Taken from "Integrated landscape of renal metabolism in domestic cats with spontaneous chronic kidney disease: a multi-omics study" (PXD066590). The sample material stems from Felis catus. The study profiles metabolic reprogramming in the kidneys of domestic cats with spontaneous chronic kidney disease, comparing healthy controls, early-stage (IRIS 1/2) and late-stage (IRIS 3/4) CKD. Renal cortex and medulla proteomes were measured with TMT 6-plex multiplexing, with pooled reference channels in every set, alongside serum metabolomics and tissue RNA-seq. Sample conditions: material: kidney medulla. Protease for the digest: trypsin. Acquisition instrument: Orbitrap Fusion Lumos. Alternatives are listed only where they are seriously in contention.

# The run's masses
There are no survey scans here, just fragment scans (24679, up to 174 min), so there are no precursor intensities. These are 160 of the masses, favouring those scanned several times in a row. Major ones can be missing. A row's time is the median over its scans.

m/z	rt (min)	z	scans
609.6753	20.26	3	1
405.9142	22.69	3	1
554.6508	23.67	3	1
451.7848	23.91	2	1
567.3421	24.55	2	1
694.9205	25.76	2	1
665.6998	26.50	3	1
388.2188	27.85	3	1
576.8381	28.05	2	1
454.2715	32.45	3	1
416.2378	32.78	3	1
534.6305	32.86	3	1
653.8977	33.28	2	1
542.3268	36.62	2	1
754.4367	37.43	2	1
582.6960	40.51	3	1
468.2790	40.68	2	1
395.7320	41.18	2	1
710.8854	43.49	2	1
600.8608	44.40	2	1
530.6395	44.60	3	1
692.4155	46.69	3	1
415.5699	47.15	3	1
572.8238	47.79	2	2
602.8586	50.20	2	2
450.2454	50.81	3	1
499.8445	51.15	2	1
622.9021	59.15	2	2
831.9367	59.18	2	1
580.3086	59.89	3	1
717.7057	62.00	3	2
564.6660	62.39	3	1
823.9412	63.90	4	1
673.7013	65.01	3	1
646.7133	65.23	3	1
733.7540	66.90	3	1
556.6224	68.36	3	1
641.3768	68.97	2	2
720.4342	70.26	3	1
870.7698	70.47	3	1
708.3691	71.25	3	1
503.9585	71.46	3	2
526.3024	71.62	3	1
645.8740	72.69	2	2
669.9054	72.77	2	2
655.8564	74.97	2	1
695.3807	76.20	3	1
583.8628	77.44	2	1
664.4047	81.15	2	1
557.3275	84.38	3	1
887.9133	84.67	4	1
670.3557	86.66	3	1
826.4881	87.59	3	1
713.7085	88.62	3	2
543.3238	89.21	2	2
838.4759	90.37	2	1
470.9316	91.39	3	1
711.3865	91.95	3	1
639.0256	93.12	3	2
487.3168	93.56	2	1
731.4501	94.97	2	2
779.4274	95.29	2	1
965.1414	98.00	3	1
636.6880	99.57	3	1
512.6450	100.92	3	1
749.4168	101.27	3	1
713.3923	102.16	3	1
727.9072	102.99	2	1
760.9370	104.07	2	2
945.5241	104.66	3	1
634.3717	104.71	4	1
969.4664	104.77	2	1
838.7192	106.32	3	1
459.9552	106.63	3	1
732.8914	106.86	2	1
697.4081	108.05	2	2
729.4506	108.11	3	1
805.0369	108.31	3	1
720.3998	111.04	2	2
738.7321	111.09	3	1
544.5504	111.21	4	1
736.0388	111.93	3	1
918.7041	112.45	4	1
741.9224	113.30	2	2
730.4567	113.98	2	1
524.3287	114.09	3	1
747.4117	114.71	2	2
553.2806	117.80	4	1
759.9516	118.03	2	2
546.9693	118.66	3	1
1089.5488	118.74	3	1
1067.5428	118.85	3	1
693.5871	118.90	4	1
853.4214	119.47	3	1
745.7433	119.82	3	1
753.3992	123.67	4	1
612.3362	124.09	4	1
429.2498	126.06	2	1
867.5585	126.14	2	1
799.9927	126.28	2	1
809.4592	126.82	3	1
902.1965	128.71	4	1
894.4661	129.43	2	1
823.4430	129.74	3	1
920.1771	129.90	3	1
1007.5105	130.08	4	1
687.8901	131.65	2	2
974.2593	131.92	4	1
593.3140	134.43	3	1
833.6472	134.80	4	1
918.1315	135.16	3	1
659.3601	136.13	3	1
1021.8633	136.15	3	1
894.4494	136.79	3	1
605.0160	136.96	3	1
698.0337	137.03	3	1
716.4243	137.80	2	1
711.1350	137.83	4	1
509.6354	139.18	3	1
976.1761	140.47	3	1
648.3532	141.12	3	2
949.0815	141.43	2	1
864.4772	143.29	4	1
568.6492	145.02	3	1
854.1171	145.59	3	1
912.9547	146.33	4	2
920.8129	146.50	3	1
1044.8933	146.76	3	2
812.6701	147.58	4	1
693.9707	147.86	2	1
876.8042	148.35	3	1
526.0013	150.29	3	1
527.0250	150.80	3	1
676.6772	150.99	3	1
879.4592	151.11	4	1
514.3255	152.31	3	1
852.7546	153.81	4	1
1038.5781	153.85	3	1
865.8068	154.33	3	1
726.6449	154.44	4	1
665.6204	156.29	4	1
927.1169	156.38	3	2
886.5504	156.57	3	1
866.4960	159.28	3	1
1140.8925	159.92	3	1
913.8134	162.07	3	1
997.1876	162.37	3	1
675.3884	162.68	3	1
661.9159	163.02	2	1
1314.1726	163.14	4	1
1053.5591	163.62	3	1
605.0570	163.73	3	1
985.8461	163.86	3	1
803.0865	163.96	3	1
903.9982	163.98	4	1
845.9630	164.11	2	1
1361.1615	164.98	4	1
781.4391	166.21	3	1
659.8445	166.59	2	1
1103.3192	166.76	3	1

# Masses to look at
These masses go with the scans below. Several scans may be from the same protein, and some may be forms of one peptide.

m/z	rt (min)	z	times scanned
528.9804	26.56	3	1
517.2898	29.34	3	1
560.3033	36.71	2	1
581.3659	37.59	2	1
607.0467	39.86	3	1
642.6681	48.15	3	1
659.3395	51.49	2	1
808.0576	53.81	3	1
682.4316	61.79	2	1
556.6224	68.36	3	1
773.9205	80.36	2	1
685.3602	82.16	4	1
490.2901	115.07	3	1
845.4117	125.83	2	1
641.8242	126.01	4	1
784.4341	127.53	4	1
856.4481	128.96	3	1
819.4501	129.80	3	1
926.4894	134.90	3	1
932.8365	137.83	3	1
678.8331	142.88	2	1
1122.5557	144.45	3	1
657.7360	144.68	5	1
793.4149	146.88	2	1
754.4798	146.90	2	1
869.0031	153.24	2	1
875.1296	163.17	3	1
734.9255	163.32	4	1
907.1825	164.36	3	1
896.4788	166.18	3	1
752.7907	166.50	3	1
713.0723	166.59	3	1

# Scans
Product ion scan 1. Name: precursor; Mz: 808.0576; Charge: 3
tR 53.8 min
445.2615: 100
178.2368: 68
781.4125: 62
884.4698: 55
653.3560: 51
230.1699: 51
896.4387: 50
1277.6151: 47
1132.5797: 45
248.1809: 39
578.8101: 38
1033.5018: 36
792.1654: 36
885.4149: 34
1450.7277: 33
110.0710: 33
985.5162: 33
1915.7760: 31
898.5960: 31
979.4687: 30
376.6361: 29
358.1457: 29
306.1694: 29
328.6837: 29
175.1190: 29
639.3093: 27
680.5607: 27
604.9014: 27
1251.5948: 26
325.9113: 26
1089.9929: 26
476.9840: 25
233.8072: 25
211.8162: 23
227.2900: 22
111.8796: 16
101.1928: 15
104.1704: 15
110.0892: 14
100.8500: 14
Match: [+229.1629]-SQPNLDTC[+57.0215]PFHDQPHLMR (99%)
From: Cystatin C (CST3, D5MTH1)
Assignments:
* 110.07 = H immonium
* 175.12 = y1
* 230.17 = whole tag
* 445.26 = b2
* 639.31 = y10++
* 653.36 = y5
* 781.41 = y6
* 884.47 = b6
* 885.41 = b13++
* 896.44 = y7
* 985.52 = b7
* 1033.50 = y8
* 1277.62 = y10

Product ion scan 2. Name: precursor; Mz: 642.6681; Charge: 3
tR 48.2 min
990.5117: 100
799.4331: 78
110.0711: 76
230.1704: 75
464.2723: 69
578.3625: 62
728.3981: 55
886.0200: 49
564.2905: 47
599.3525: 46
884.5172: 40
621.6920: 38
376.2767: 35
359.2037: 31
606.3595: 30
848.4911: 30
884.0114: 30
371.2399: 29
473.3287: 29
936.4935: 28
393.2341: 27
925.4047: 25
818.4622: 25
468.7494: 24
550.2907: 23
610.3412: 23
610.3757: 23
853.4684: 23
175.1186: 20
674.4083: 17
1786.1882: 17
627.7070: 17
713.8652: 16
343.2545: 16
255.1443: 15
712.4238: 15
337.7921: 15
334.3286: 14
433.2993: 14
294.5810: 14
Match: [+229.1629]-YAPISGGDHAEVEVPR (99%)
From: Tenascin C (TNC, A0ABI7X4E5)
Assignments:
* 110.07 = H immonium
* 175.12 = y1
* 230.17 = whole tag
* 255.14 = y2-NH3
* 371.24 = y3
* 393.23 = b1
* 464.27 = b2
* 468.75 = y8++
* 564.29 = b9++
* 599.35 = y5
* 674.41 = b4
* 713.87 = b12++
* 728.40 = y6
* 799.43 = y7
* 818.46 = b6
* 936.49 = y8
* 990.51 = b8

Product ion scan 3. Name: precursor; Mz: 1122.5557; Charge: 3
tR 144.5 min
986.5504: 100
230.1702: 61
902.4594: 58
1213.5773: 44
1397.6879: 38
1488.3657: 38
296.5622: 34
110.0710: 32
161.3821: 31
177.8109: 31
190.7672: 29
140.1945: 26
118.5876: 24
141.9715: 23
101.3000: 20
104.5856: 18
Match: [+229.1629]-LFATDEC[+57.0215]FAIC[+57.0215]NQALQMHGGYGYLK[+229.1629] (60%)
From: Acyl-CoA dehydrogenase family member 8 (ACAD8, A0ABI7XAX1), if the peptide is right
Assignments:
* 110.07 = H immonium
* 230.17 = whole tag
* 986.55 = y7
* 1213.58 = b8
* 1397.69 = b10

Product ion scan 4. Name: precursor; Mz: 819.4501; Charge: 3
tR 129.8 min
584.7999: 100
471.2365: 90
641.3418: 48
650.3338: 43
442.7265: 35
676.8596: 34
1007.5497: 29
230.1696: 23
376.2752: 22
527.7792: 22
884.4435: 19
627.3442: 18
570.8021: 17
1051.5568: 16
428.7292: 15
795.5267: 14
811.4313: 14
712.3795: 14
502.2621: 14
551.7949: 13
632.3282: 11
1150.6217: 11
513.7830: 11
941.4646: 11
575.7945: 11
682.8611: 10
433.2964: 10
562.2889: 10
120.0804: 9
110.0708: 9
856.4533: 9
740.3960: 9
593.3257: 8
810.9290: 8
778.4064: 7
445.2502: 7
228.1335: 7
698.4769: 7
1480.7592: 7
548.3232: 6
Match: [+229.1629]-LVYAGSSSGVVQAPVAFC[+57.0215]GK[+229.1629] via the M+1 peak (80%); [+229.1629]-LVYAGSSSGVVQ[+0.9840]APVAFC[+57.0215]GK[+229.1629] (10%)
From: Semaphorin 4D (SEMA4D, A0ABI7WTC8)
Assignments under the best match:
* 120.08 = F immonium
* 230.17 = whole tag
* 376.28 = y1
* 433.30 = y2
* 593.33 = y3
* 740.40 = y4
* 811.43 = y5
* 1007.55 = y7
* 1051.56 = b9
* 1150.62 = b10

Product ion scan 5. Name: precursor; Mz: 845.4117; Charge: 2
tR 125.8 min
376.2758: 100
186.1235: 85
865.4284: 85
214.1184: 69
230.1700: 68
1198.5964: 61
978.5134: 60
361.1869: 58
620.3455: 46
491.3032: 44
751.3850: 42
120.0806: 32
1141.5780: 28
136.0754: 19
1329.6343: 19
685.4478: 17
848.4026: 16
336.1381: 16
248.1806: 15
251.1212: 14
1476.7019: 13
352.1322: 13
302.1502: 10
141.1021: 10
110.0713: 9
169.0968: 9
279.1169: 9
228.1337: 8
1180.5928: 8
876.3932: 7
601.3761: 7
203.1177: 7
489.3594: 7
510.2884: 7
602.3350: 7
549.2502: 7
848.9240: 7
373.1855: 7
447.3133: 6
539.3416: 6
Match: NVFMGYLNMEDK[+229.1629] (99%)
From: Long-chain-fatty-acid--CoA ligase ACSBG1 (ACSBG1, A0ABI7Z3X1)
Assignments:
* 120.08 = F immonium
* 136.08 = Y immonium
* 186.12 = a2
* 214.12 = b2
* 228.13 = int LN
* 230.17 = whole tag
* 251.12 = int FM-CO
* 279.12 = int FM
* 336.14 = int FMG
* 352.13 = int MGY
* 361.19 = b3
* 376.28 = y1
* 491.30 = y2
* 549.25 = b5
* 602.34 = y3-H2O
* 620.35 = y3
* 751.39 = y4
* 848.40 = y5-NH3
* 865.43 = y5
* 978.51 = y6
* 1141.58 = y7
* 1180.59 = y8-H2O
* 1198.60 = y8
* 1329.63 = y9
* 1476.70 = y10

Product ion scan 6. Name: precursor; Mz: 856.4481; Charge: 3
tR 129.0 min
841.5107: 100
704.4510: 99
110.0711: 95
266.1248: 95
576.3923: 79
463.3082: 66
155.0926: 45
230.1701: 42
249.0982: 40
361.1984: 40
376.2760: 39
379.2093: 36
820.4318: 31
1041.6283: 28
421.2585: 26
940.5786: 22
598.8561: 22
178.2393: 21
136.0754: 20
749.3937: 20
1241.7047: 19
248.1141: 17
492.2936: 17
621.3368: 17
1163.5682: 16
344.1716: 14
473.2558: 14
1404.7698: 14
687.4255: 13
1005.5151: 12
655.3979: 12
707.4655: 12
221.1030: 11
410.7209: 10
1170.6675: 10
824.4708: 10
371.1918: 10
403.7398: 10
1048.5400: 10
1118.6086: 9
Match: HQILEQAVEDYAETVHQLSK[+229.1629] (99%)
From: Spectrin beta chain (SPTBN1, A0ABI7VRP5)
Assignments:
* 110.07 = H immonium
* 136.08 = Y immonium
* 230.17 = whole tag
* 248.11 = b2-H2O
* 249.10 = b2-NH3
* 266.12 = b2
* 361.20 = b3-H2O
* 371.19 = int LEQ
* 376.28 = y1
* 379.21 = b3
* 410.72 = b7++
* 421.26 = y5++
* 463.31 = y2
* 492.29 = b4
* 576.39 = y3
* 621.34 = b5
* 687.43 = y4-NH3
* 704.45 = y4
* 749.39 = b6
* 820.43 = b7
* 841.51 = y5
* 940.58 = y6
* 1041.63 = y7
* 1048.54 = b9
* 1163.57 = b10
* 1170.67 = y8
* 1241.70 = y9
* 1404.77 = y10

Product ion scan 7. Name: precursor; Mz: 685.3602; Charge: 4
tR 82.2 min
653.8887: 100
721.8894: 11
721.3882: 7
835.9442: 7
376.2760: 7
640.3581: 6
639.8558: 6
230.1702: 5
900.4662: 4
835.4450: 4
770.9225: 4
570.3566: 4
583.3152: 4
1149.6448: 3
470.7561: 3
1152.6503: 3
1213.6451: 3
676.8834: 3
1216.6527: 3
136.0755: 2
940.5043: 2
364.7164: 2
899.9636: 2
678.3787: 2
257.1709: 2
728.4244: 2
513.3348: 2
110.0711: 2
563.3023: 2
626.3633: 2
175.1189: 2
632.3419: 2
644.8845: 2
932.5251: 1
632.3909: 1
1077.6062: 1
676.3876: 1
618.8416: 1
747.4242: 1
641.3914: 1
Match: [+229.1629]-AERPAFYTIYVEEPDSAGHK[+229.1629] (99%)
From: Ectonucleotide pyrophosphatase/phosphodiesterase family member 3 (ENPP3, A0ABI7XG65)
Assignments:
* 110.07 = H immonium
* 136.08 = Y immonium
* 230.17 = whole tag
* 257.17 = y2++
* 364.72 = y5++
* 376.28 = y1
* 470.76 = y7++
* 513.33 = y2
* 570.36 = y3
* 583.32 = b8++
* 639.86 = b9++
* 640.36 = b9++ isotope
* 641.39 = y4
* 721.39 = b10++
* 721.89 = b10++ isotope
* 728.42 = y5
* 770.92 = b11++
* 835.45 = b12++
* 835.94 = b12++ isotope
* 899.96 = b13++
* 900.47 = b13++ isotope
* 940.50 = y7

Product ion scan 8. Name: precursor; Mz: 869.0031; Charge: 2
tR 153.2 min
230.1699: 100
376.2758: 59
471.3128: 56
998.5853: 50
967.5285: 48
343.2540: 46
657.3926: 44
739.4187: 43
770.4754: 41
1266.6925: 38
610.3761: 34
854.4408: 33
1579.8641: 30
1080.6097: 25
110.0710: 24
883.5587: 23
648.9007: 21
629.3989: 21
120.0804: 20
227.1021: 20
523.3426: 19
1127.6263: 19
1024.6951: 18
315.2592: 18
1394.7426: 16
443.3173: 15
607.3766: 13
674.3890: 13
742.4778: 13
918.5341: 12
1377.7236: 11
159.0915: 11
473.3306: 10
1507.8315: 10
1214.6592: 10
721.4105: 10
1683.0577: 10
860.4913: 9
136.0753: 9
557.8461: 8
Match: [+229.1629]-LQWLLDESFK[+229.1629] (99%)
From: Aminopeptidase (ERAP1, A0ABI7WVQ6)
Assignments:
* 120.08 = F immonium
* 159.09 = W immonium
* 230.17 = whole tag
* 315.26 = a1
* 343.25 = b1
* 376.28 = y1
* 443.32 = a2
* 471.31 = b2
* 523.34 = y2
* 610.38 = y3
* 629.40 = a3
* 657.39 = b3
* 721.41 = y4-H2O
* 739.42 = y4
* 742.48 = a4
* 770.48 = b4
* 854.44 = y5
* 860.49 = p-NH3++
* 883.56 = b5
* 967.53 = y6
* 998.59 = b6
* 1080.61 = y7
* 1127.63 = b7
* 1214.66 = b8
* 1266.69 = y8
* 1377.72 = y9-NH3
* 1394.74 = y9

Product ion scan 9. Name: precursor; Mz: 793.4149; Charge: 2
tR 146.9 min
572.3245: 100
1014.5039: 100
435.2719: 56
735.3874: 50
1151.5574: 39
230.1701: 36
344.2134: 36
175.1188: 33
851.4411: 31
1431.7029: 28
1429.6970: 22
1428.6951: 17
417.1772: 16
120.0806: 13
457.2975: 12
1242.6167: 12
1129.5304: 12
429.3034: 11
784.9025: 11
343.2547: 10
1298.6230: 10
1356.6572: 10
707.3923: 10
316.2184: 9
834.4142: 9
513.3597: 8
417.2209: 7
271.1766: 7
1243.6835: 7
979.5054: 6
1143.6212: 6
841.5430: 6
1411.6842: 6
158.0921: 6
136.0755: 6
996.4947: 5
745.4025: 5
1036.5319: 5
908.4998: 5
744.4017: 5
Match: [+229.1629]-NLDYPFGDFLR (99%)
From: N-acylethanolamine-hydrolyzing acid amidase (NAAA, A0ABI7X3P4)
Assignments:
* 120.08 = F immonium
* 136.08 = Y immonium
* 158.09 = y1-NH3
* 175.12 = y1
* 230.17 = whole tag
* 271.18 = y2-NH3
* 316.22 = a1
* 344.21 = b1
* 417.18 = int PFGD
* 417.22 = y7-H2O++
* 429.30 = a2
* 435.27 = y3
* 457.30 = b2
* 572.32 = b3
* 707.39 = a4
* 735.39 = b4
* 784.90 = p-NH3++
* 834.41 = y7-NH3
* 851.44 = y7
* 979.51 = b6
* 996.49 = y8-H2O
* 1014.50 = y8
* 1036.53 = b7
* 1129.53 = y9
* 1151.56 = b8
* 1242.62 = y10
* 1298.62 = b9

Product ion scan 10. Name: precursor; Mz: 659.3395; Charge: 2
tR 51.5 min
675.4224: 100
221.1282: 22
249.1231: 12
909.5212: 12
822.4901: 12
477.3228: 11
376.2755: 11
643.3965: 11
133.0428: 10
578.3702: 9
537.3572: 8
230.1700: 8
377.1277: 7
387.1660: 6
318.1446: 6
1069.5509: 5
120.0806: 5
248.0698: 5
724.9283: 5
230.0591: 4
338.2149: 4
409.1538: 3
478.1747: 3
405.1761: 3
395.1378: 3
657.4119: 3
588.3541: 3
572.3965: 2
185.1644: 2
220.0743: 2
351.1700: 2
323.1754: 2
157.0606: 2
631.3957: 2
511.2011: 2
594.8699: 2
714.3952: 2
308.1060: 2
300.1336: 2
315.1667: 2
Match: TFC[+57.0215]SFPTTK[+229.1629] (99%)
From: Hemoglobin subunit alpha (HBA, P07405) (or a close relative)
Assignments:
* 120.08 = F immonium
* 133.04 = C(cam) immonium
* 220.07 = int C[+57.0215]S-CO
* 221.13 = a2
* 230.06 = int C[+57.0215]S-H2O
* 230.17 = whole tag
* 248.07 = int C[+57.0215]S
* 249.12 = b2
* 308.11 = int FC[+57.0215]
* 338.21 = y4++
* 376.28 = y1
* 377.13 = int FC[+57.0215]S-H2O
* 395.14 = int FC[+57.0215]S
* 409.15 = b3
* 477.32 = y2
* 478.17 = b4-H2O
* 578.37 = y3
* 657.41 = y4-H2O
* 675.42 = y4
* 822.49 = y5
* 909.52 = y6
* 1069.55 = y7

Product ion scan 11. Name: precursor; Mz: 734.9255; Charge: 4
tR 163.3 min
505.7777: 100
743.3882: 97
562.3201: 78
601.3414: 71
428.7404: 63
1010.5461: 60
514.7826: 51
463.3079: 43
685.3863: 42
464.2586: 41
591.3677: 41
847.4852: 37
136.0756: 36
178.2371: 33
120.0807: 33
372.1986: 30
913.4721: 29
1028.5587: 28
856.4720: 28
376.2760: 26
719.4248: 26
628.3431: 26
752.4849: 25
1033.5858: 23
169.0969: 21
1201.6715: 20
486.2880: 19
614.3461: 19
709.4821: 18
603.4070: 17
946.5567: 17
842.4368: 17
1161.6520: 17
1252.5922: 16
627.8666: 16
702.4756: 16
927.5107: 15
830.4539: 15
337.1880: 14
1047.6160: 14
Match: [+229.1629]-NAAQELATLLLSLPAPASVQQQSK[+229.1629] (99%)
From: UBR-type domain-containing protein (UBR4, A0ABI7ZK53)
Assignments:
* 169.10 = int PA
* 337.19 = int PAPA
* 376.28 = y1
* 463.31 = y2
* 486.29 = b3
* 591.37 = y3
* 601.34 = y9++
* 614.35 = b4
* 628.34 = y10-NH3++
* 685.39 = y11++
* 719.42 = y4
* 743.39 = b5
* 830.45 = y5-NH3
* 847.49 = y5
* 856.47 = b6
* 927.51 = b7
* 946.56 = y6
* 1010.55 = b8-H2O
* 1028.56 = b8
* 1033.59 = y7
* 1201.67 = y9

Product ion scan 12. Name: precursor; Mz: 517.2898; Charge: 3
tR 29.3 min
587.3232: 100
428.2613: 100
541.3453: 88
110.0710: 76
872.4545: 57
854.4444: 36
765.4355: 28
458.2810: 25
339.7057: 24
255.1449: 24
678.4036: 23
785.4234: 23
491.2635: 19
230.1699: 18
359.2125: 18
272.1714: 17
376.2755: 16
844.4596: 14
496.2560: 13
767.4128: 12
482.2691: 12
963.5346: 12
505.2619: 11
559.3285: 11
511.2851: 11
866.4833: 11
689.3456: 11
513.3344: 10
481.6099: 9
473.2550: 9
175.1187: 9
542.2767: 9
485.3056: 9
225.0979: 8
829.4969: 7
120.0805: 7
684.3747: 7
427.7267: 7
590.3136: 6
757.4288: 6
Match: [+229.1629]-EVEPTSHLGVPR (99%)
From: Long-chain-fatty-acid--CoA ligase ACSBG1 (ACSBG1, A0ABI7Z3X1)
Assignments:
* 110.07 = H immonium
* 175.12 = y1
* 225.10 = int SH
* 230.17 = whole tag
* 255.14 = y2-NH3
* 272.17 = y2
* 339.71 = y6++
* 359.21 = b1
* 428.26 = y4
* 458.28 = b2
* 482.27 = y9++
* 496.26 = b7-H2O++
* 505.26 = b7++
* 511.29 = p-H2O+++
* 541.35 = y5
* 559.33 = a3
* 587.32 = b3
* 590.31 = b9++
* 678.40 = y6
* 684.37 = b4
* 757.43 = a5
* 765.44 = y7
* 767.41 = b5-H2O
* 785.42 = b5
* 844.46 = a6
* 854.44 = b6-H2O
* 866.48 = y8
* 872.45 = b6
* 963.53 = y9

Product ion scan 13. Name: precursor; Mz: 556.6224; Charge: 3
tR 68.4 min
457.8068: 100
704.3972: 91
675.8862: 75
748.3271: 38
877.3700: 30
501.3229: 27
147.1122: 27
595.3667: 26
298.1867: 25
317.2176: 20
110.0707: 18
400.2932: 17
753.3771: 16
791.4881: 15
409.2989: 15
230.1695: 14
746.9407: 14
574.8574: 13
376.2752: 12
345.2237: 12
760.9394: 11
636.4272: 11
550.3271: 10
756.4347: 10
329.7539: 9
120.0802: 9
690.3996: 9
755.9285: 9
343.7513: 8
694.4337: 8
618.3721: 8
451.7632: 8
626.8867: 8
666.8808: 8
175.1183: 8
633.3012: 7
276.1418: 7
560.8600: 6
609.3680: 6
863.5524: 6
Match: [+229.1629]-C[+57.0215]GWDEPVHIAVR (99%)
From: Acyl-CoA thioesterase 2 (LOC101092274, A0ABI8A1C5)
Assignments:
* 110.07 = H immonium
* 175.12 = y1
* 230.17 = whole tag
* 298.19 = y5++
* 345.22 = y3
* 451.76 = y8-H2O++
* 595.37 = y5
* 633.30 = b3
* 694.43 = y6
* 748.33 = b4
* 791.49 = y7
* 877.37 = b5

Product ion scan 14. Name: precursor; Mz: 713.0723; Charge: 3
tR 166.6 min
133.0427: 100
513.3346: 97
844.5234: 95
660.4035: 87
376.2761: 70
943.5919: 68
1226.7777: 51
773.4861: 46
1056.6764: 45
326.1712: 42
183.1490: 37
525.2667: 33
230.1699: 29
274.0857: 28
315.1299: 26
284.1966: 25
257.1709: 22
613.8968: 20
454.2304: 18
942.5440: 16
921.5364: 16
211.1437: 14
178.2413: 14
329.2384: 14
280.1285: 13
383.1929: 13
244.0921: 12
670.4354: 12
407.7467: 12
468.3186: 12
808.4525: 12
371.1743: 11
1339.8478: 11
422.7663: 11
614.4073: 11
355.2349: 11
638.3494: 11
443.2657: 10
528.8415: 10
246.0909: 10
Match: [+42.0106]-AC[+57.0215]PLDQAIGLLVAIFHK[+229.1629] (99%)
From: Protein S100 (S100A6, A0ABI7WQN5)
Assignments:
* 133.04 = C(cam) immonium
* 183.15 = int PL-CO
* 211.14 = int PL
* 230.17 = whole tag
* 244.09 = int DQ
* 246.09 = a2
* 257.17 = y2++
* 274.09 = b2
* 284.20 = int IGL
* 315.13 = int DQA
* 326.17 = int PLD
* 355.23 = int AIGL
* 371.17 = int C[+57.0215]PL
* 376.28 = y1
* 422.77 = y5++
* 454.23 = int PLDQ
* 513.33 = y2
* 525.27 = int PLDQA
* 528.84 = y7++
* 613.90 = y9++
* 638.35 = int PLDQAI
* 660.40 = y3
* 670.44 = y10++
* 773.49 = y4
* 844.52 = y5
* 943.59 = y6
* 1056.68 = y7
* 1226.78 = y9

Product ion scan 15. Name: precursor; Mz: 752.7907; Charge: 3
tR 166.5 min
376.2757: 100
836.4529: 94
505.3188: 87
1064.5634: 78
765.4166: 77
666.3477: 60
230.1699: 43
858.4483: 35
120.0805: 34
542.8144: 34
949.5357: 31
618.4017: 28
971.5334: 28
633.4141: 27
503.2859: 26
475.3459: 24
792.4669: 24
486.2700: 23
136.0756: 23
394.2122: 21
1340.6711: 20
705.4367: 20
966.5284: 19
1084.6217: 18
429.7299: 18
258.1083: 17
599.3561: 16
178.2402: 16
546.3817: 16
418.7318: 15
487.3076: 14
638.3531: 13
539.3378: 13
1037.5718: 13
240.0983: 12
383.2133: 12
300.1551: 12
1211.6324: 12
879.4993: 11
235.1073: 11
Match: [+229.1629]-GESVQGALILAELLSAVK[+229.1629] (90%)
From: Transmembrane protein 87A (TMEM87A, A0ABI7YX15)
Assignments:
* 230.17 = whole tag
* 376.28 = y1
* 475.35 = y2
* 546.38 = y3
* 633.41 = y4
* 858.45 = b7
* 971.53 = b8
* 1084.62 = b9

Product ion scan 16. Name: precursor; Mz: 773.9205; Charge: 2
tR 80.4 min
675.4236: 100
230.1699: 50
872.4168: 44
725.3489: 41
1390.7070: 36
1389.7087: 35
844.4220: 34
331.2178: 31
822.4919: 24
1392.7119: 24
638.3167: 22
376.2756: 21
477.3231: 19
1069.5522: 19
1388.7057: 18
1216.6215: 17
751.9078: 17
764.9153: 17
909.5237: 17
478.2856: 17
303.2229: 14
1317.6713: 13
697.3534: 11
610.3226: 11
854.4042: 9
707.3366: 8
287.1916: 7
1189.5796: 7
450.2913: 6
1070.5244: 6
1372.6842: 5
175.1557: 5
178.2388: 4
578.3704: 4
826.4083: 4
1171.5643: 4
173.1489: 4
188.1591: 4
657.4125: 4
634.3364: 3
Compared with scan 10, the neutral mass is about 229.16 Da heavier. Shared peaks include that scan's y1, y2, y3, y4, y5, y6 and y7. Moved by the same mass: scan 10's b2 to 478.29, b3 to 638.32.
Match: [+229.1629]-TFC[+57.0215]SFPTTK[+229.1629] (99%)
From: Hemoglobin subunit alpha (HBA, P07405) (or a close relative)
Assignments:
* 230.17 = whole tag
* 303.22 = a1
* 331.22 = b1
* 376.28 = y1
* 450.29 = a2
* 477.32 = y2
* 478.29 = b2
* 578.37 = y3
* 610.32 = a3
* 638.32 = b3
* 657.41 = y4-H2O
* 675.42 = y4
* 697.35 = a4
* 707.34 = b4-H2O
* 725.35 = b4
* 764.92 = p-H2O++
* 822.49 = y5
* 844.42 = a5
* 854.40 = b5-H2O
* 872.42 = b5
* 909.52 = y6
* 1069.55 = y7
* 1070.52 = b7
* 1171.56 = b8
* 1216.62 = y8

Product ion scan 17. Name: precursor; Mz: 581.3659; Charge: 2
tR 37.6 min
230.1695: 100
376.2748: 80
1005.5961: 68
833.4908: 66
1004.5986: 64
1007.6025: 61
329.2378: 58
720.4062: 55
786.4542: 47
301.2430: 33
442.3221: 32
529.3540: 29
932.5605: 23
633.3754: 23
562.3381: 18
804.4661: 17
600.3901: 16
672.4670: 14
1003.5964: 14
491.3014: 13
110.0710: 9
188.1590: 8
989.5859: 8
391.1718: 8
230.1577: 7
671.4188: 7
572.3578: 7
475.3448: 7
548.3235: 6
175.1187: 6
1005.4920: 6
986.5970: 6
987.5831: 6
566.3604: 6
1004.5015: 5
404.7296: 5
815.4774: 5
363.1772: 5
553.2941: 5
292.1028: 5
Match: [+229.1629]-VLSAADK[+229.1629] (99%)
From: Hemoglobin subunit alpha (HBA, P07405) (or a close relative)
Assignments:
* 230.17 = whole tag
* 301.24 = a1
* 329.24 = b1
* 376.27 = y1
* 442.32 = b2
* 491.30 = y2
* 529.35 = b3
* 562.34 = y3
* 572.36 = p-H2O++
* 600.39 = b4
* 633.38 = y4
* 720.41 = y5
* 786.45 = b6
* 815.48 = y6-H2O
* 833.49 = y6

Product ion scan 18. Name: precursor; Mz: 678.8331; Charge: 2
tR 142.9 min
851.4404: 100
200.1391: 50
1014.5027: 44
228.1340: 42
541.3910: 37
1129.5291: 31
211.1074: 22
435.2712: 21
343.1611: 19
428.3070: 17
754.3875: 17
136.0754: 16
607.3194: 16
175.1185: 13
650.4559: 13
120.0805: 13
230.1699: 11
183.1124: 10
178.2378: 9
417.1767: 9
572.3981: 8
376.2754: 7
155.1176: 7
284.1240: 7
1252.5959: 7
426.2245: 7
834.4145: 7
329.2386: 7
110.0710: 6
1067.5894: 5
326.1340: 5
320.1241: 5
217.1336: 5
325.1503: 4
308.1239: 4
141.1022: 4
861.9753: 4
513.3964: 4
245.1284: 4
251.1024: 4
Relative to scan 9, the neutral mass is about 229.16 Da lighter. Recurring here: scan 9's y1, y3, y7, y8 and y9. Moved by the same mass: that scan's b2 to 228.13, b3 to 343.16.
Match: NLDYPFGDFLR (99%)
From: N-acylethanolamine-hydrolyzing acid amidase (NAAA, A0ABI7X3P4)
Assignments:
* 120.08 = F immonium
* 136.08 = Y immonium
* 175.12 = y1
* 200.14 = a2
* 211.11 = b2-NH3
* 217.13 = int PF-CO
* 228.13 = b2
* 245.13 = int PF
* 320.12 = int FGD
* 325.15 = b3-H2O
* 326.13 = b3-NH3
* 343.16 = b3
* 417.18 = int PFGD
* 426.22 = y7++
* 435.27 = y3
* 607.32 = y5
* 754.39 = y6
* 834.41 = y7-NH3
* 851.44 = y7
* 1014.50 = y8
* 1129.53 = y9

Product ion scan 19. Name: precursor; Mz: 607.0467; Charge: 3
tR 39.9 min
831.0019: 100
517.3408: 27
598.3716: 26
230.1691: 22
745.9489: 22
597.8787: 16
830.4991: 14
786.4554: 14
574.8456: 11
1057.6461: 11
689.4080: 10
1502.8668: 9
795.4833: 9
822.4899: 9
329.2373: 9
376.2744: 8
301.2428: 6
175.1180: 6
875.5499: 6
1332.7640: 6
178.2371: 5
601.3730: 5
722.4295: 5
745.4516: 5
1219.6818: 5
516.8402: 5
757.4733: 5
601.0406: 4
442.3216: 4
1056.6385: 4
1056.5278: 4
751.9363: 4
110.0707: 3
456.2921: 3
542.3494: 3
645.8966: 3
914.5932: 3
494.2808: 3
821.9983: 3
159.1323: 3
Against scan 17, the neutral mass is about 657.40 Da heavier. The peaks in common include scan 17's b1, b2, b6 and y1.
Match: [+229.1629]-VLSAADK[+229.1629]SNVK[+229.1629] (99%)
From: Hemoglobin subunit alpha (HBA, P07405) (or a close relative)
Assignments:
* 230.17 = whole tag
* 301.24 = a1
* 329.24 = b1
* 376.27 = y1
* 442.32 = b2
* 517.34 = y5++
* 601.04 = p-H2O+++
* 601.37 = p-NH3+++
* 645.90 = y8++
* 689.41 = y9++
* 722.43 = b10++
* 745.95 = y10++
* 786.46 = b6

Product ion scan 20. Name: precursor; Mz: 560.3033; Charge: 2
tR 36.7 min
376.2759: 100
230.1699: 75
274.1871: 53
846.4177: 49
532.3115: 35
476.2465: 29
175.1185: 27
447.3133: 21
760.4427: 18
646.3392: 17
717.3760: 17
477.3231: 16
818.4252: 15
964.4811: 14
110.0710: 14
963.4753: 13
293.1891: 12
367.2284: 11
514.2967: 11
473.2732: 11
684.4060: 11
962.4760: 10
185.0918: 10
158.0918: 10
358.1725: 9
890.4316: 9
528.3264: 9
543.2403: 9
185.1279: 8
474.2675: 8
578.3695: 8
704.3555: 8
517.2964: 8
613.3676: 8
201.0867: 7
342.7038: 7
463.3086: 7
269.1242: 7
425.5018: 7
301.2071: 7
Match: [+229.1629]-WTEAEVR (99%)
From: Dipeptidase (DPEP1, A0ABI7VQ74)
Assignments:
* 158.09 = y1-NH3
* 175.12 = y1
* 230.17 = whole tag
* 274.19 = y2
* 474.27 = y4
* 517.30 = b2
* 646.34 = b3
* 704.36 = y6
* 717.38 = b4
* 818.43 = a5
* 846.42 = b5

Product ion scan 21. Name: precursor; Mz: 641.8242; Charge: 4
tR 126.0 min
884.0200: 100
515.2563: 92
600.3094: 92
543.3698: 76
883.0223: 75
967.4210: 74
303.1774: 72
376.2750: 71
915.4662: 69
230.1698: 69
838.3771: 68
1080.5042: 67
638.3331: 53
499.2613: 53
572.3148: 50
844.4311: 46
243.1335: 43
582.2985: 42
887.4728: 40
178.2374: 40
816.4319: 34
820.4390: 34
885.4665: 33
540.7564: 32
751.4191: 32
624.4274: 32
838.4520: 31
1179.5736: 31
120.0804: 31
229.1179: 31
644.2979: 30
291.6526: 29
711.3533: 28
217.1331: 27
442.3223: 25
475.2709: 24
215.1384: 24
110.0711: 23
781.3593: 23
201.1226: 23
Match: RDVQTPFAVELEVLEGHEPDAGR (99%)
From: Acyl-CoA thioesterase 2 (LOC101092274, A0ABI8A1C5)
Assignments:
* 110.07 = H immonium
* 120.08 = F immonium
* 201.12 = int VE-CO
* 215.14 = int EL-CO
* 229.12 = int VE
* 243.13 = int EL
* 291.65 = b5-H2O++
* 303.18 = y3
* 499.26 = b4
* 515.26 = y5
* 540.76 = y10++
* 572.31 = a5
* 582.30 = b5-H2O
* 600.31 = b5
* 644.30 = y6
* 711.35 = y13++
* 781.36 = y7
* 816.43 = a7
* 838.38 = y8
* 844.43 = b7
* 887.47 = a8
* 915.47 = b8
* 967.42 = y9
* 1080.50 = y10
* 1179.57 = y11

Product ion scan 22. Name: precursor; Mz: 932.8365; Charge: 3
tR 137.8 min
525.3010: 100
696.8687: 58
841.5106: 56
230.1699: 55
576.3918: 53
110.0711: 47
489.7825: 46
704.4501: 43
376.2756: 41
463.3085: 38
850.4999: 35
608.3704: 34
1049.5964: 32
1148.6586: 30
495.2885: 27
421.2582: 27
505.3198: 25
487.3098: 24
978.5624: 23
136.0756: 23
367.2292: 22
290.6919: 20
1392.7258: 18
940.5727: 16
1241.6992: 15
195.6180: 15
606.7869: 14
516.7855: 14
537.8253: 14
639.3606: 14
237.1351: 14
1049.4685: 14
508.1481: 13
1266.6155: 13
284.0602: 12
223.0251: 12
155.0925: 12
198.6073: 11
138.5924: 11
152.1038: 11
Against scan 6, the neutral mass is about 229.17 Da heavier. The peaks in common include scan 6's y1, y2, y3, y4, y5, y5++, y6 and y9. Moved by the same mass: that scan's b2 to 495.29, b3 to 608.37, b5 to 850.50, b6 to 978.56, b7 to 1049.60.
Match: [+229.1629]-HQILEQAVEDYAETVHQLSK[+229.1629] (99%)
From: Spectrin beta chain (SPTBN1, A0ABI7VRP5)
Assignments:
* 110.07 = H immonium
* 136.08 = Y immonium
* 230.17 = whole tag
* 237.14 = int VH
* 367.23 = b1
* 376.28 = y1
* 421.26 = y5++
* 463.31 = y2
* 489.78 = b6++
* 495.29 = b2
* 516.79 = b7-NH3++
* 525.30 = b7++
* 576.39 = y3
* 608.37 = b3
* 639.36 = b9++
* 696.87 = b10++
* 704.45 = y4
* 841.51 = y5
* 850.50 = b5
* 940.57 = y6
* 978.56 = b6
* 1049.60 = b7
* 1148.66 = b8
* 1241.70 = y9
* 1392.73 = b10

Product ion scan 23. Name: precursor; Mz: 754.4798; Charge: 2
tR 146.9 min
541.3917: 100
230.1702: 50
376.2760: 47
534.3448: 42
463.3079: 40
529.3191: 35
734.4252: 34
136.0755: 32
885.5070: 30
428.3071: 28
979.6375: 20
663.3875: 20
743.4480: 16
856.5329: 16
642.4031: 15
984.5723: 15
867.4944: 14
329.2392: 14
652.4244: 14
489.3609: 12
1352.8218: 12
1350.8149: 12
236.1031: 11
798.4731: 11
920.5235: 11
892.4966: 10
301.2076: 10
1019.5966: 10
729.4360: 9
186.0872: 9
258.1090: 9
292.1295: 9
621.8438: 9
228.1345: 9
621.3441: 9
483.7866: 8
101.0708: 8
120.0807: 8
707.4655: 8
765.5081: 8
Match: [+229.1629]-ALDLTLYLK[+229.1629] (99%)
From: Aminopeptidase (ERAP1, A0ABI7WVQ6)
Assignments:
* 136.08 = Y immonium
* 230.17 = whole tag
* 301.21 = b1
* 376.28 = y1
* 489.36 = y2
* 529.32 = b3
* 642.40 = b4
* 652.42 = y3
* 743.45 = b5
* 765.51 = y4
* 856.53 = b6
* 979.64 = y6
* 1019.60 = b7

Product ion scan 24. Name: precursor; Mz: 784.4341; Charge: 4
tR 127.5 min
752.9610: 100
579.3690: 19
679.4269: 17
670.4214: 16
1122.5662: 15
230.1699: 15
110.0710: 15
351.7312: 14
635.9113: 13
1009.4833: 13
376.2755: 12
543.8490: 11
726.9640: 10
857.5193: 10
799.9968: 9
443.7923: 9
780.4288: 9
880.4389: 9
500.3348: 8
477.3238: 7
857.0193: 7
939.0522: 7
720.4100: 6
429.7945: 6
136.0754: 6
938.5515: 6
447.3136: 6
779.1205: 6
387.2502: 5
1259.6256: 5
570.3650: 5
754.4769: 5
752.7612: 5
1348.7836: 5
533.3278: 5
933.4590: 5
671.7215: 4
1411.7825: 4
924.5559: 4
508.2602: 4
Match: [+229.1629]-K[+229.1629]DALLSALSIQNYHLEC[+57.0215]NETK[+229.1629] (99%)
From: Spectrin beta chain (SPTBN1, A0ABI7VRP5)
Assignments:
* 110.07 = H immonium
* 136.08 = Y immonium
* 230.17 = whole tag
* 351.73 = b2++
* 376.28 = y1
* 387.25 = b3++
* 443.79 = b4++
* 477.32 = y2
* 500.33 = b5++
* 543.85 = b6++
* 570.37 = b7-H2O++
* 579.37 = b7++
* 635.91 = b8++
* 670.42 = b9-H2O++
* 671.72 = b14+++
* 679.43 = b9++
* 720.41 = y4
* 726.96 = b10-H2O++
* 800.00 = b11++
* 857.02 = b12++
* 857.52 = b12++ isotope
* 880.44 = y5
* 938.55 = b13++
* 939.05 = b13++ isotope
* 1009.48 = y6
* 1122.57 = y7
* 1259.63 = y8

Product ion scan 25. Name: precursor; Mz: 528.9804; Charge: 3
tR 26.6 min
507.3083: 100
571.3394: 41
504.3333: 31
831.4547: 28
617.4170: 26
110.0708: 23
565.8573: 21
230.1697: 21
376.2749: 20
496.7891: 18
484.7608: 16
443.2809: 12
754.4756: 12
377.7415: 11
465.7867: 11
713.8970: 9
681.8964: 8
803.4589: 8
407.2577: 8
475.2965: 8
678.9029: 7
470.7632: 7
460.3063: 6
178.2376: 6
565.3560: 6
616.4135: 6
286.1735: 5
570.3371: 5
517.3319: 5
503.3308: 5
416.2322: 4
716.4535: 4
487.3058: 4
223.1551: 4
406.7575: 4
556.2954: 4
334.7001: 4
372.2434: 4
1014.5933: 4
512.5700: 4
Match: [+229.1629]-AAAQPYHIQK[+229.1629] (99%)
From: Long-chain-fatty-acid--CoA ligase ACSBG1 (ACSBG1, A0ABI7Z3X1)
Assignments:
* 110.07 = H immonium
* 230.17 = whole tag
* 372.24 = b2
* 376.27 = y1
* 377.74 = y4++
* 443.28 = b3
* 484.76 = b7++
* 487.31 = y2-NH3
* 504.33 = y2
* 571.34 = b4
* 617.42 = y3
* 754.48 = y4
* 803.46 = a6
* 831.45 = b6
* 1014.59 = y6

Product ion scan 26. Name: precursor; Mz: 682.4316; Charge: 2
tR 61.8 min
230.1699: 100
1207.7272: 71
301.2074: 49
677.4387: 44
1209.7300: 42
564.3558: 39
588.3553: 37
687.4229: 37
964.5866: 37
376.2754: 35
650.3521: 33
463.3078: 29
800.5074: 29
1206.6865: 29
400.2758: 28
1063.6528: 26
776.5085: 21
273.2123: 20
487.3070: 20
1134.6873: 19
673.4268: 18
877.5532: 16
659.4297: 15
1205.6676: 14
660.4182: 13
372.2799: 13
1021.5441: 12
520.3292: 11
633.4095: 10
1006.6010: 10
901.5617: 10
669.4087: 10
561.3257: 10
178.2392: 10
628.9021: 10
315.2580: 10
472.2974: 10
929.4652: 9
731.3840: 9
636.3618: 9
Match: [+229.1629]-AVSTVLTSK[+229.1629] (99%)
From: Hemoglobin subunit alpha (HBA, P07405) (or a close relative)
Assignments:
* 230.17 = whole tag
* 273.21 = a1
* 301.21 = b1
* 372.28 = a2
* 376.28 = y1
* 400.28 = b2
* 463.31 = y2
* 487.31 = b3
* 564.36 = y3
* 588.36 = b4
* 659.43 = y4-H2O
* 660.42 = y4-NH3
* 669.41 = b5-H2O
* 673.43 = p-H2O++
* 677.44 = y4
* 687.42 = b5
* 776.51 = y5
* 800.51 = b6
* 877.55 = y6
* 901.56 = b7
* 964.59 = y7
* 1063.65 = y8

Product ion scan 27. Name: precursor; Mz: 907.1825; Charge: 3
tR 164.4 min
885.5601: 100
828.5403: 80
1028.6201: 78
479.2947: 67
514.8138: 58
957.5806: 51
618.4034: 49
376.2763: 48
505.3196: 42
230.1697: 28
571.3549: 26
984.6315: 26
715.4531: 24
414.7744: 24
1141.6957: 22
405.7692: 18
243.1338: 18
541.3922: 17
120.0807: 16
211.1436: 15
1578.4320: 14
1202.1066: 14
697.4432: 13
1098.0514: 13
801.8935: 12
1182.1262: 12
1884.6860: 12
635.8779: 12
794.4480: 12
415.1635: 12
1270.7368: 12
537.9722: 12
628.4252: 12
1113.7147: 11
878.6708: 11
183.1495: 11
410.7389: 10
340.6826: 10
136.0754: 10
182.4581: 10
Match: [+229.1629]-LVVSSLEALESC[+57.0215]FAVGPIIEK[+229.1629] (99%)
From: UBR-type domain-containing protein (UBR4, A0ABI7ZK53)
Assignments:
* 120.08 = F immonium
* 183.15 = int PI-CO
* 211.14 = int PI
* 230.17 = whole tag
* 243.13 = int LE
* 376.28 = y1
* 405.77 = y5-H2O++
* 414.77 = y5++
* 505.32 = y2
* 541.39 = b3
* 618.40 = y3
* 628.43 = b4
* 697.44 = b5-H2O
* 715.45 = b5
* 828.54 = b6
* 885.56 = y6
* 957.58 = b7
* 984.63 = y7
* 1028.62 = b8
* 1113.71 = a9
* 1141.70 = b9
* 1270.74 = b10

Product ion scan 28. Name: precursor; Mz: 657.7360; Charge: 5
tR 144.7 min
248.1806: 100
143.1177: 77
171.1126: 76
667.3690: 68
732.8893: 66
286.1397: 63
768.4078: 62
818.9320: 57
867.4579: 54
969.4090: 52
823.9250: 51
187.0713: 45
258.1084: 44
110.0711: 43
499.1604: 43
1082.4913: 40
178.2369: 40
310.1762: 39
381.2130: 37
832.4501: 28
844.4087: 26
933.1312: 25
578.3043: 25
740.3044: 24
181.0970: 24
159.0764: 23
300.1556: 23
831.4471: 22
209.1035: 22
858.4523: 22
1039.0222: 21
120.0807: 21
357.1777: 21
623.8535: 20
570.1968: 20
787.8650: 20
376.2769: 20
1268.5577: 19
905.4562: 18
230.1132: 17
Match: VADALTQAVAHMDDLPTAMSALSDLHAYK[+229.1629] (90%)
From: Hemoglobin subunit alpha (HBA, P07405) (or a close relative)
Assignments:
* 110.07 = H immonium
* 143.12 = a2
* 159.08 = int SA
* 171.11 = b2
* 187.07 = int AD
* 209.10 = int AH
* 230.11 = int TQ
* 258.11 = int ADA
* 286.14 = b3
* 300.16 = int DAL
* 357.18 = b4
* 376.28 = y1
* 499.16 = int HMDD
* 623.85 = y9++
* 667.37 = y10++
* 732.89 = y11++
* 768.41 = y12++
* 818.93 = y13++
* 858.45 = y14-H2O++
* 867.46 = y14++
* 905.46 = y23+++
* 1039.02 = y17++

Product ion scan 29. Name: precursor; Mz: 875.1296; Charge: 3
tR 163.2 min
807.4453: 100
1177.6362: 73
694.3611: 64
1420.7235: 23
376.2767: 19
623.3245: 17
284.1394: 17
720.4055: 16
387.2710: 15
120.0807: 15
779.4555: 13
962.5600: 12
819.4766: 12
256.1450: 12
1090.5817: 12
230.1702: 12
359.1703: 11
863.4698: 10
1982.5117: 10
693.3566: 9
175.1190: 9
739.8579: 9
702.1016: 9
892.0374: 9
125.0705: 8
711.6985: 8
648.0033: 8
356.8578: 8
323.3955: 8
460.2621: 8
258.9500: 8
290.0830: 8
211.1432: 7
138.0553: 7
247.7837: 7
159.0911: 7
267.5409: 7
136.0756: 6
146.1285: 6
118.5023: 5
Match: [+229.1629]-TEYAIPWLNEPNFVFADVIR (99%)
From: Semaphorin 4D (SEMA4D, A0ABI7WTC8)
Assignments:
* 120.08 = F immonium
* 136.08 = Y immonium
* 159.09 = W immonium
* 175.12 = y1
* 211.14 = int IP
* 230.17 = whole tag
* 256.15 = int PW-CO
* 284.14 = int PW
* 359.17 = int PNF
* 387.27 = y3
* 460.26 = b2
* 623.32 = b3
* 694.36 = b4
* 720.41 = y6
* 779.46 = a5
* 807.45 = b5
* 819.48 = y7
* 1090.58 = b7
* 1177.64 = y10
* 1420.72 = y12

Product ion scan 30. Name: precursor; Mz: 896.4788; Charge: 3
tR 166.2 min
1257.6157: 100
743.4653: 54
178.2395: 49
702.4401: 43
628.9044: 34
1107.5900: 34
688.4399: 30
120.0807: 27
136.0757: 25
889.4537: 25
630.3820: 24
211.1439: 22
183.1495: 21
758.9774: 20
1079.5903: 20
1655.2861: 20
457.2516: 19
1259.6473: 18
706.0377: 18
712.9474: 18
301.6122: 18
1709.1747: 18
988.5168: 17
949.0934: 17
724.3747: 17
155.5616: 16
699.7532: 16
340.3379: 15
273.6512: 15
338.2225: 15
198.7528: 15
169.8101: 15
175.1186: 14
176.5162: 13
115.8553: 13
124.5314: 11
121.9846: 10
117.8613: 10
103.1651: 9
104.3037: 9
Match: [+229.1629]-LTWLFGC[+57.0215]PLLPGDVAQESWLR (90%)
From: phosphoribosylformylglycinamidine synthase (PFAS, A0ABI8AJN8)
Assignments:
* 120.08 = F immonium
* 175.12 = y1
* 457.25 = y3-NH3
* 630.38 = b3
* 743.47 = b4
* 889.45 = y7
* 988.52 = y8
* 1079.59 = a7
* 1107.59 = b7
* 1257.62 = y11

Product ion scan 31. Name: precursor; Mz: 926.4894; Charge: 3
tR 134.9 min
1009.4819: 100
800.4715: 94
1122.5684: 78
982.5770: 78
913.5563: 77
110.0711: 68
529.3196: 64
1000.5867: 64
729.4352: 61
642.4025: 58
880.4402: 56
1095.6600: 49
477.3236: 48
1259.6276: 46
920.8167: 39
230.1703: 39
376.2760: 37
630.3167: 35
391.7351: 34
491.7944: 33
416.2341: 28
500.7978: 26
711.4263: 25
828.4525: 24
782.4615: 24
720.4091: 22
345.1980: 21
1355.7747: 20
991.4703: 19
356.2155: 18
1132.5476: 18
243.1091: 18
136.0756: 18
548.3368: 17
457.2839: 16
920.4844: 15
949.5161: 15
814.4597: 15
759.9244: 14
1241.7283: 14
Relative to scan 24, this peptide measures about 357.26 Da lighter. The peaks in common include that scan's y1, y2, y4, y5, y6, y7 and y8.
Match: [+229.1629]-DALLSALSIQNYHLEC[+57.0215]NETK[+229.1629] (99%)
From: Spectrin beta chain (SPTBN1, A0ABI7VRP5)
Assignments:
* 110.07 = H immonium
* 136.08 = Y immonium
* 230.17 = whole tag
* 243.11 = int QN
* 345.20 = b1
* 376.28 = y1
* 416.23 = b2
* 477.32 = y2
* 529.32 = b3
* 630.32 = y8++
* 642.40 = b4
* 711.43 = b5-H2O
* 720.41 = y4
* 729.44 = b5
* 782.46 = b6-H2O
* 800.47 = b6
* 828.45 = b13++
* 880.44 = y5
* 913.56 = b7
* 920.48 = p-H2O+++
* 920.82 = p-NH3+++
* 949.52 = b15++
* 982.58 = b8-H2O
* 991.47 = y6-H2O
* 1000.59 = b8
* 1009.48 = y6
* 1095.66 = b9-H2O
* 1122.57 = y7
* 1241.73 = b10
* 1259.63 = y8
* 1355.77 = b11

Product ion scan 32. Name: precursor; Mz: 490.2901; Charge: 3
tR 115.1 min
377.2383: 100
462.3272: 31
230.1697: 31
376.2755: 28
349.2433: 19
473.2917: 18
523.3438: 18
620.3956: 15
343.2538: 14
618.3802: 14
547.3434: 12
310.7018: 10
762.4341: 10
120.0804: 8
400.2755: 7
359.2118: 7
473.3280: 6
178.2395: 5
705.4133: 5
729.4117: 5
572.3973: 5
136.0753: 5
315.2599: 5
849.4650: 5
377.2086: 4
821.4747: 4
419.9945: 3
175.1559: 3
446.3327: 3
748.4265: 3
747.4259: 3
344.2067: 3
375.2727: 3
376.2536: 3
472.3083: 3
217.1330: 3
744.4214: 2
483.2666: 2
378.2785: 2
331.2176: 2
Match: [+229.1629]-GIFASGSPFK[+229.1629] (98%)
From: Malic enzyme (ME3, A0ABI7YKI8)
Assignments:
* 120.08 = F immonium
* 230.17 = whole tag
* 310.70 = y3++
* 376.28 = y1
* 400.28 = b2
* 523.34 = y2
* 547.34 = b3
* 618.38 = b4
* 620.40 = y3
* 705.41 = b5
* 744.42 = b6-H2O
* 747.43 = y5-NH3
* 762.43 = b6
* 821.47 = a7
* 849.47 = b7

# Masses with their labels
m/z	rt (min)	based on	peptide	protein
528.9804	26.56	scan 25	[+229.1629]-AAAQPYHIQK[+229.1629]	ACSBG1
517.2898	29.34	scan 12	[+229.1629]-EVEPTSHLGVPR	ACSBG1
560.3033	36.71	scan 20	[+229.1629]-WTEAEVR	DPEP1
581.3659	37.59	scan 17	[+229.1629]-VLSAADK[+229.1629]	HBA (or a close relative)
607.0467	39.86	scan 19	[+229.1629]-VLSAADK[+229.1629]SNVK[+229.1629]	HBA (or a close relative)
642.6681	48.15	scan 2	[+229.1629]-YAPISGGDHAEVEVPR	TNC
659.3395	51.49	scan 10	TFC[+57.0215]SFPTTK[+229.1629]	HBA (or a close relative)
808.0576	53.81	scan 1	[+229.1629]-SQPNLDTC[+57.0215]PFHDQPHLMR	CST3
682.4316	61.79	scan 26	[+229.1629]-AVSTVLTSK[+229.1629]	HBA (or a close relative)
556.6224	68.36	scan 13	[+229.1629]-C[+57.0215]GWDEPVHIAVR	Acyl-CoA thioesterase 2 (A0ABI8A1C5)
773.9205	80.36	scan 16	[+229.1629]-TFC[+57.0215]SFPTTK[+229.1629]	HBA (or a close relative)
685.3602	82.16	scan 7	[+229.1629]-AERPAFYTIYVEEPDSAGHK[+229.1629]	ENPP3
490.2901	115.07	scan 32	[+229.1629]-GIFASGSPFK[+229.1629]	ME3
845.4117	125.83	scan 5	NVFMGYLNMEDK[+229.1629]	ACSBG1
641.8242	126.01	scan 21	RDVQTPFAVELEVLEGHEPDAGR	Acyl-CoA thioesterase 2 (A0ABI8A1C5)
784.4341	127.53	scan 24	[+229.1629]-K[+229.1629]DALLSALSIQNYHLEC[+57.0215]NETK[+229.1629]	SPTBN1
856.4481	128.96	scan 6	HQILEQAVEDYAETVHQLSK[+229.1629]	SPTBN1
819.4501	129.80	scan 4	[+229.1629]-LVYAGSSSGVVQAPVAFC[+57.0215]GK[+229.1629] via the M+1 peak (uncertain)	SEMA4D
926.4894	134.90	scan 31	[+229.1629]-DALLSALSIQNYHLEC[+57.0215]NETK[+229.1629]	SPTBN1
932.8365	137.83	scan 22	[+229.1629]-HQILEQAVEDYAETVHQLSK[+229.1629]	SPTBN1
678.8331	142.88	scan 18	NLDYPFGDFLR	NAAA
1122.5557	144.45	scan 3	[+229.1629]-LFATDEC[+57.0215]FAIC[+57.0215]NQALQMHGGYGYLK[+229.1629] (uncertain)	ACAD8, if the peptide is right
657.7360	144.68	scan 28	VADALTQAVAHMDDLPTAMSALSDLHAYK[+229.1629]	HBA (or a close relative)
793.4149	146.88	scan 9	[+229.1629]-NLDYPFGDFLR	NAAA
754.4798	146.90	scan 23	[+229.1629]-ALDLTLYLK[+229.1629]	ERAP1
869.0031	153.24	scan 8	[+229.1629]-LQWLLDESFK[+229.1629]	ERAP1
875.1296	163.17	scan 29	[+229.1629]-TEYAIPWLNEPNFVFADVIR	SEMA4D
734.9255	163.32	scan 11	[+229.1629]-NAAQELATLLLSLPAPASVQQQSK[+229.1629]	UBR4
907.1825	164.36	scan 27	[+229.1629]-LVVSSLEALESC[+57.0215]FAVGPIIEK[+229.1629]	UBR4
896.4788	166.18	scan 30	[+229.1629]-LTWLFGC[+57.0215]PLLPGDVAQESWLR	PFAS
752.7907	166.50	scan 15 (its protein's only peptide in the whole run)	[+229.1629]-GESVQGALILAELLSAVK[+229.1629]	TMEM87A (rests on one peptide)
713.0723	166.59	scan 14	[+42.0106]-AC[+57.0215]PLDQAIGLLVAIFHK[+229.1629]	S100A6

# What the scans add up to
- Scans 4 and 29: 2 peptides of Semaphorin 4D (SEMA4D, A0ABI7WTC8). These scans cover residues 198-217 and 485-504 of its 863 residues.
- Scans 5, 12 and 25: 3 peptides of Long-chain-fatty-acid--CoA ligase ACSBG1 (ACSBG1, A0ABI7Z3X1). These scans cover residues 434-445, 592-603 and 740-749 of its 792 residues.
- Scans 6, 22, 24 and 31: 3 peptides of Spectrin beta chain (SPTBN1, A0ABI7VRP5). These scans cover residues 935-955 and 1621-1640 of its 2351 residues.
- Scans 8 and 23: 2 peptides of Aminopeptidase (ERAP1, A0ABI7WVQ6). These scans cover residues 693-701 and 850-859 of its 977 residues.
- Scans 10, 16, 17, 19, 26 and 28: 5 peptides of Hemoglobin subunit alpha (HBA, P07405). These scans cover residues 1-11, 32-40, 62-90 and 131-139 of its 141 residues.
- Scans 11 and 27: 2 peptides of UBR-type domain-containing protein (UBR4, A0ABI7ZK53). These scans cover residues 2587-2607 and 2612-2635 of its 5292 residues.
- Scans 13 and 21: 2 peptides of Acyl-CoA thioesterase 2 (LOC101092274, A0ABI8A1C5). These scans cover residues 51-62 and 134-156 of its 457 residues.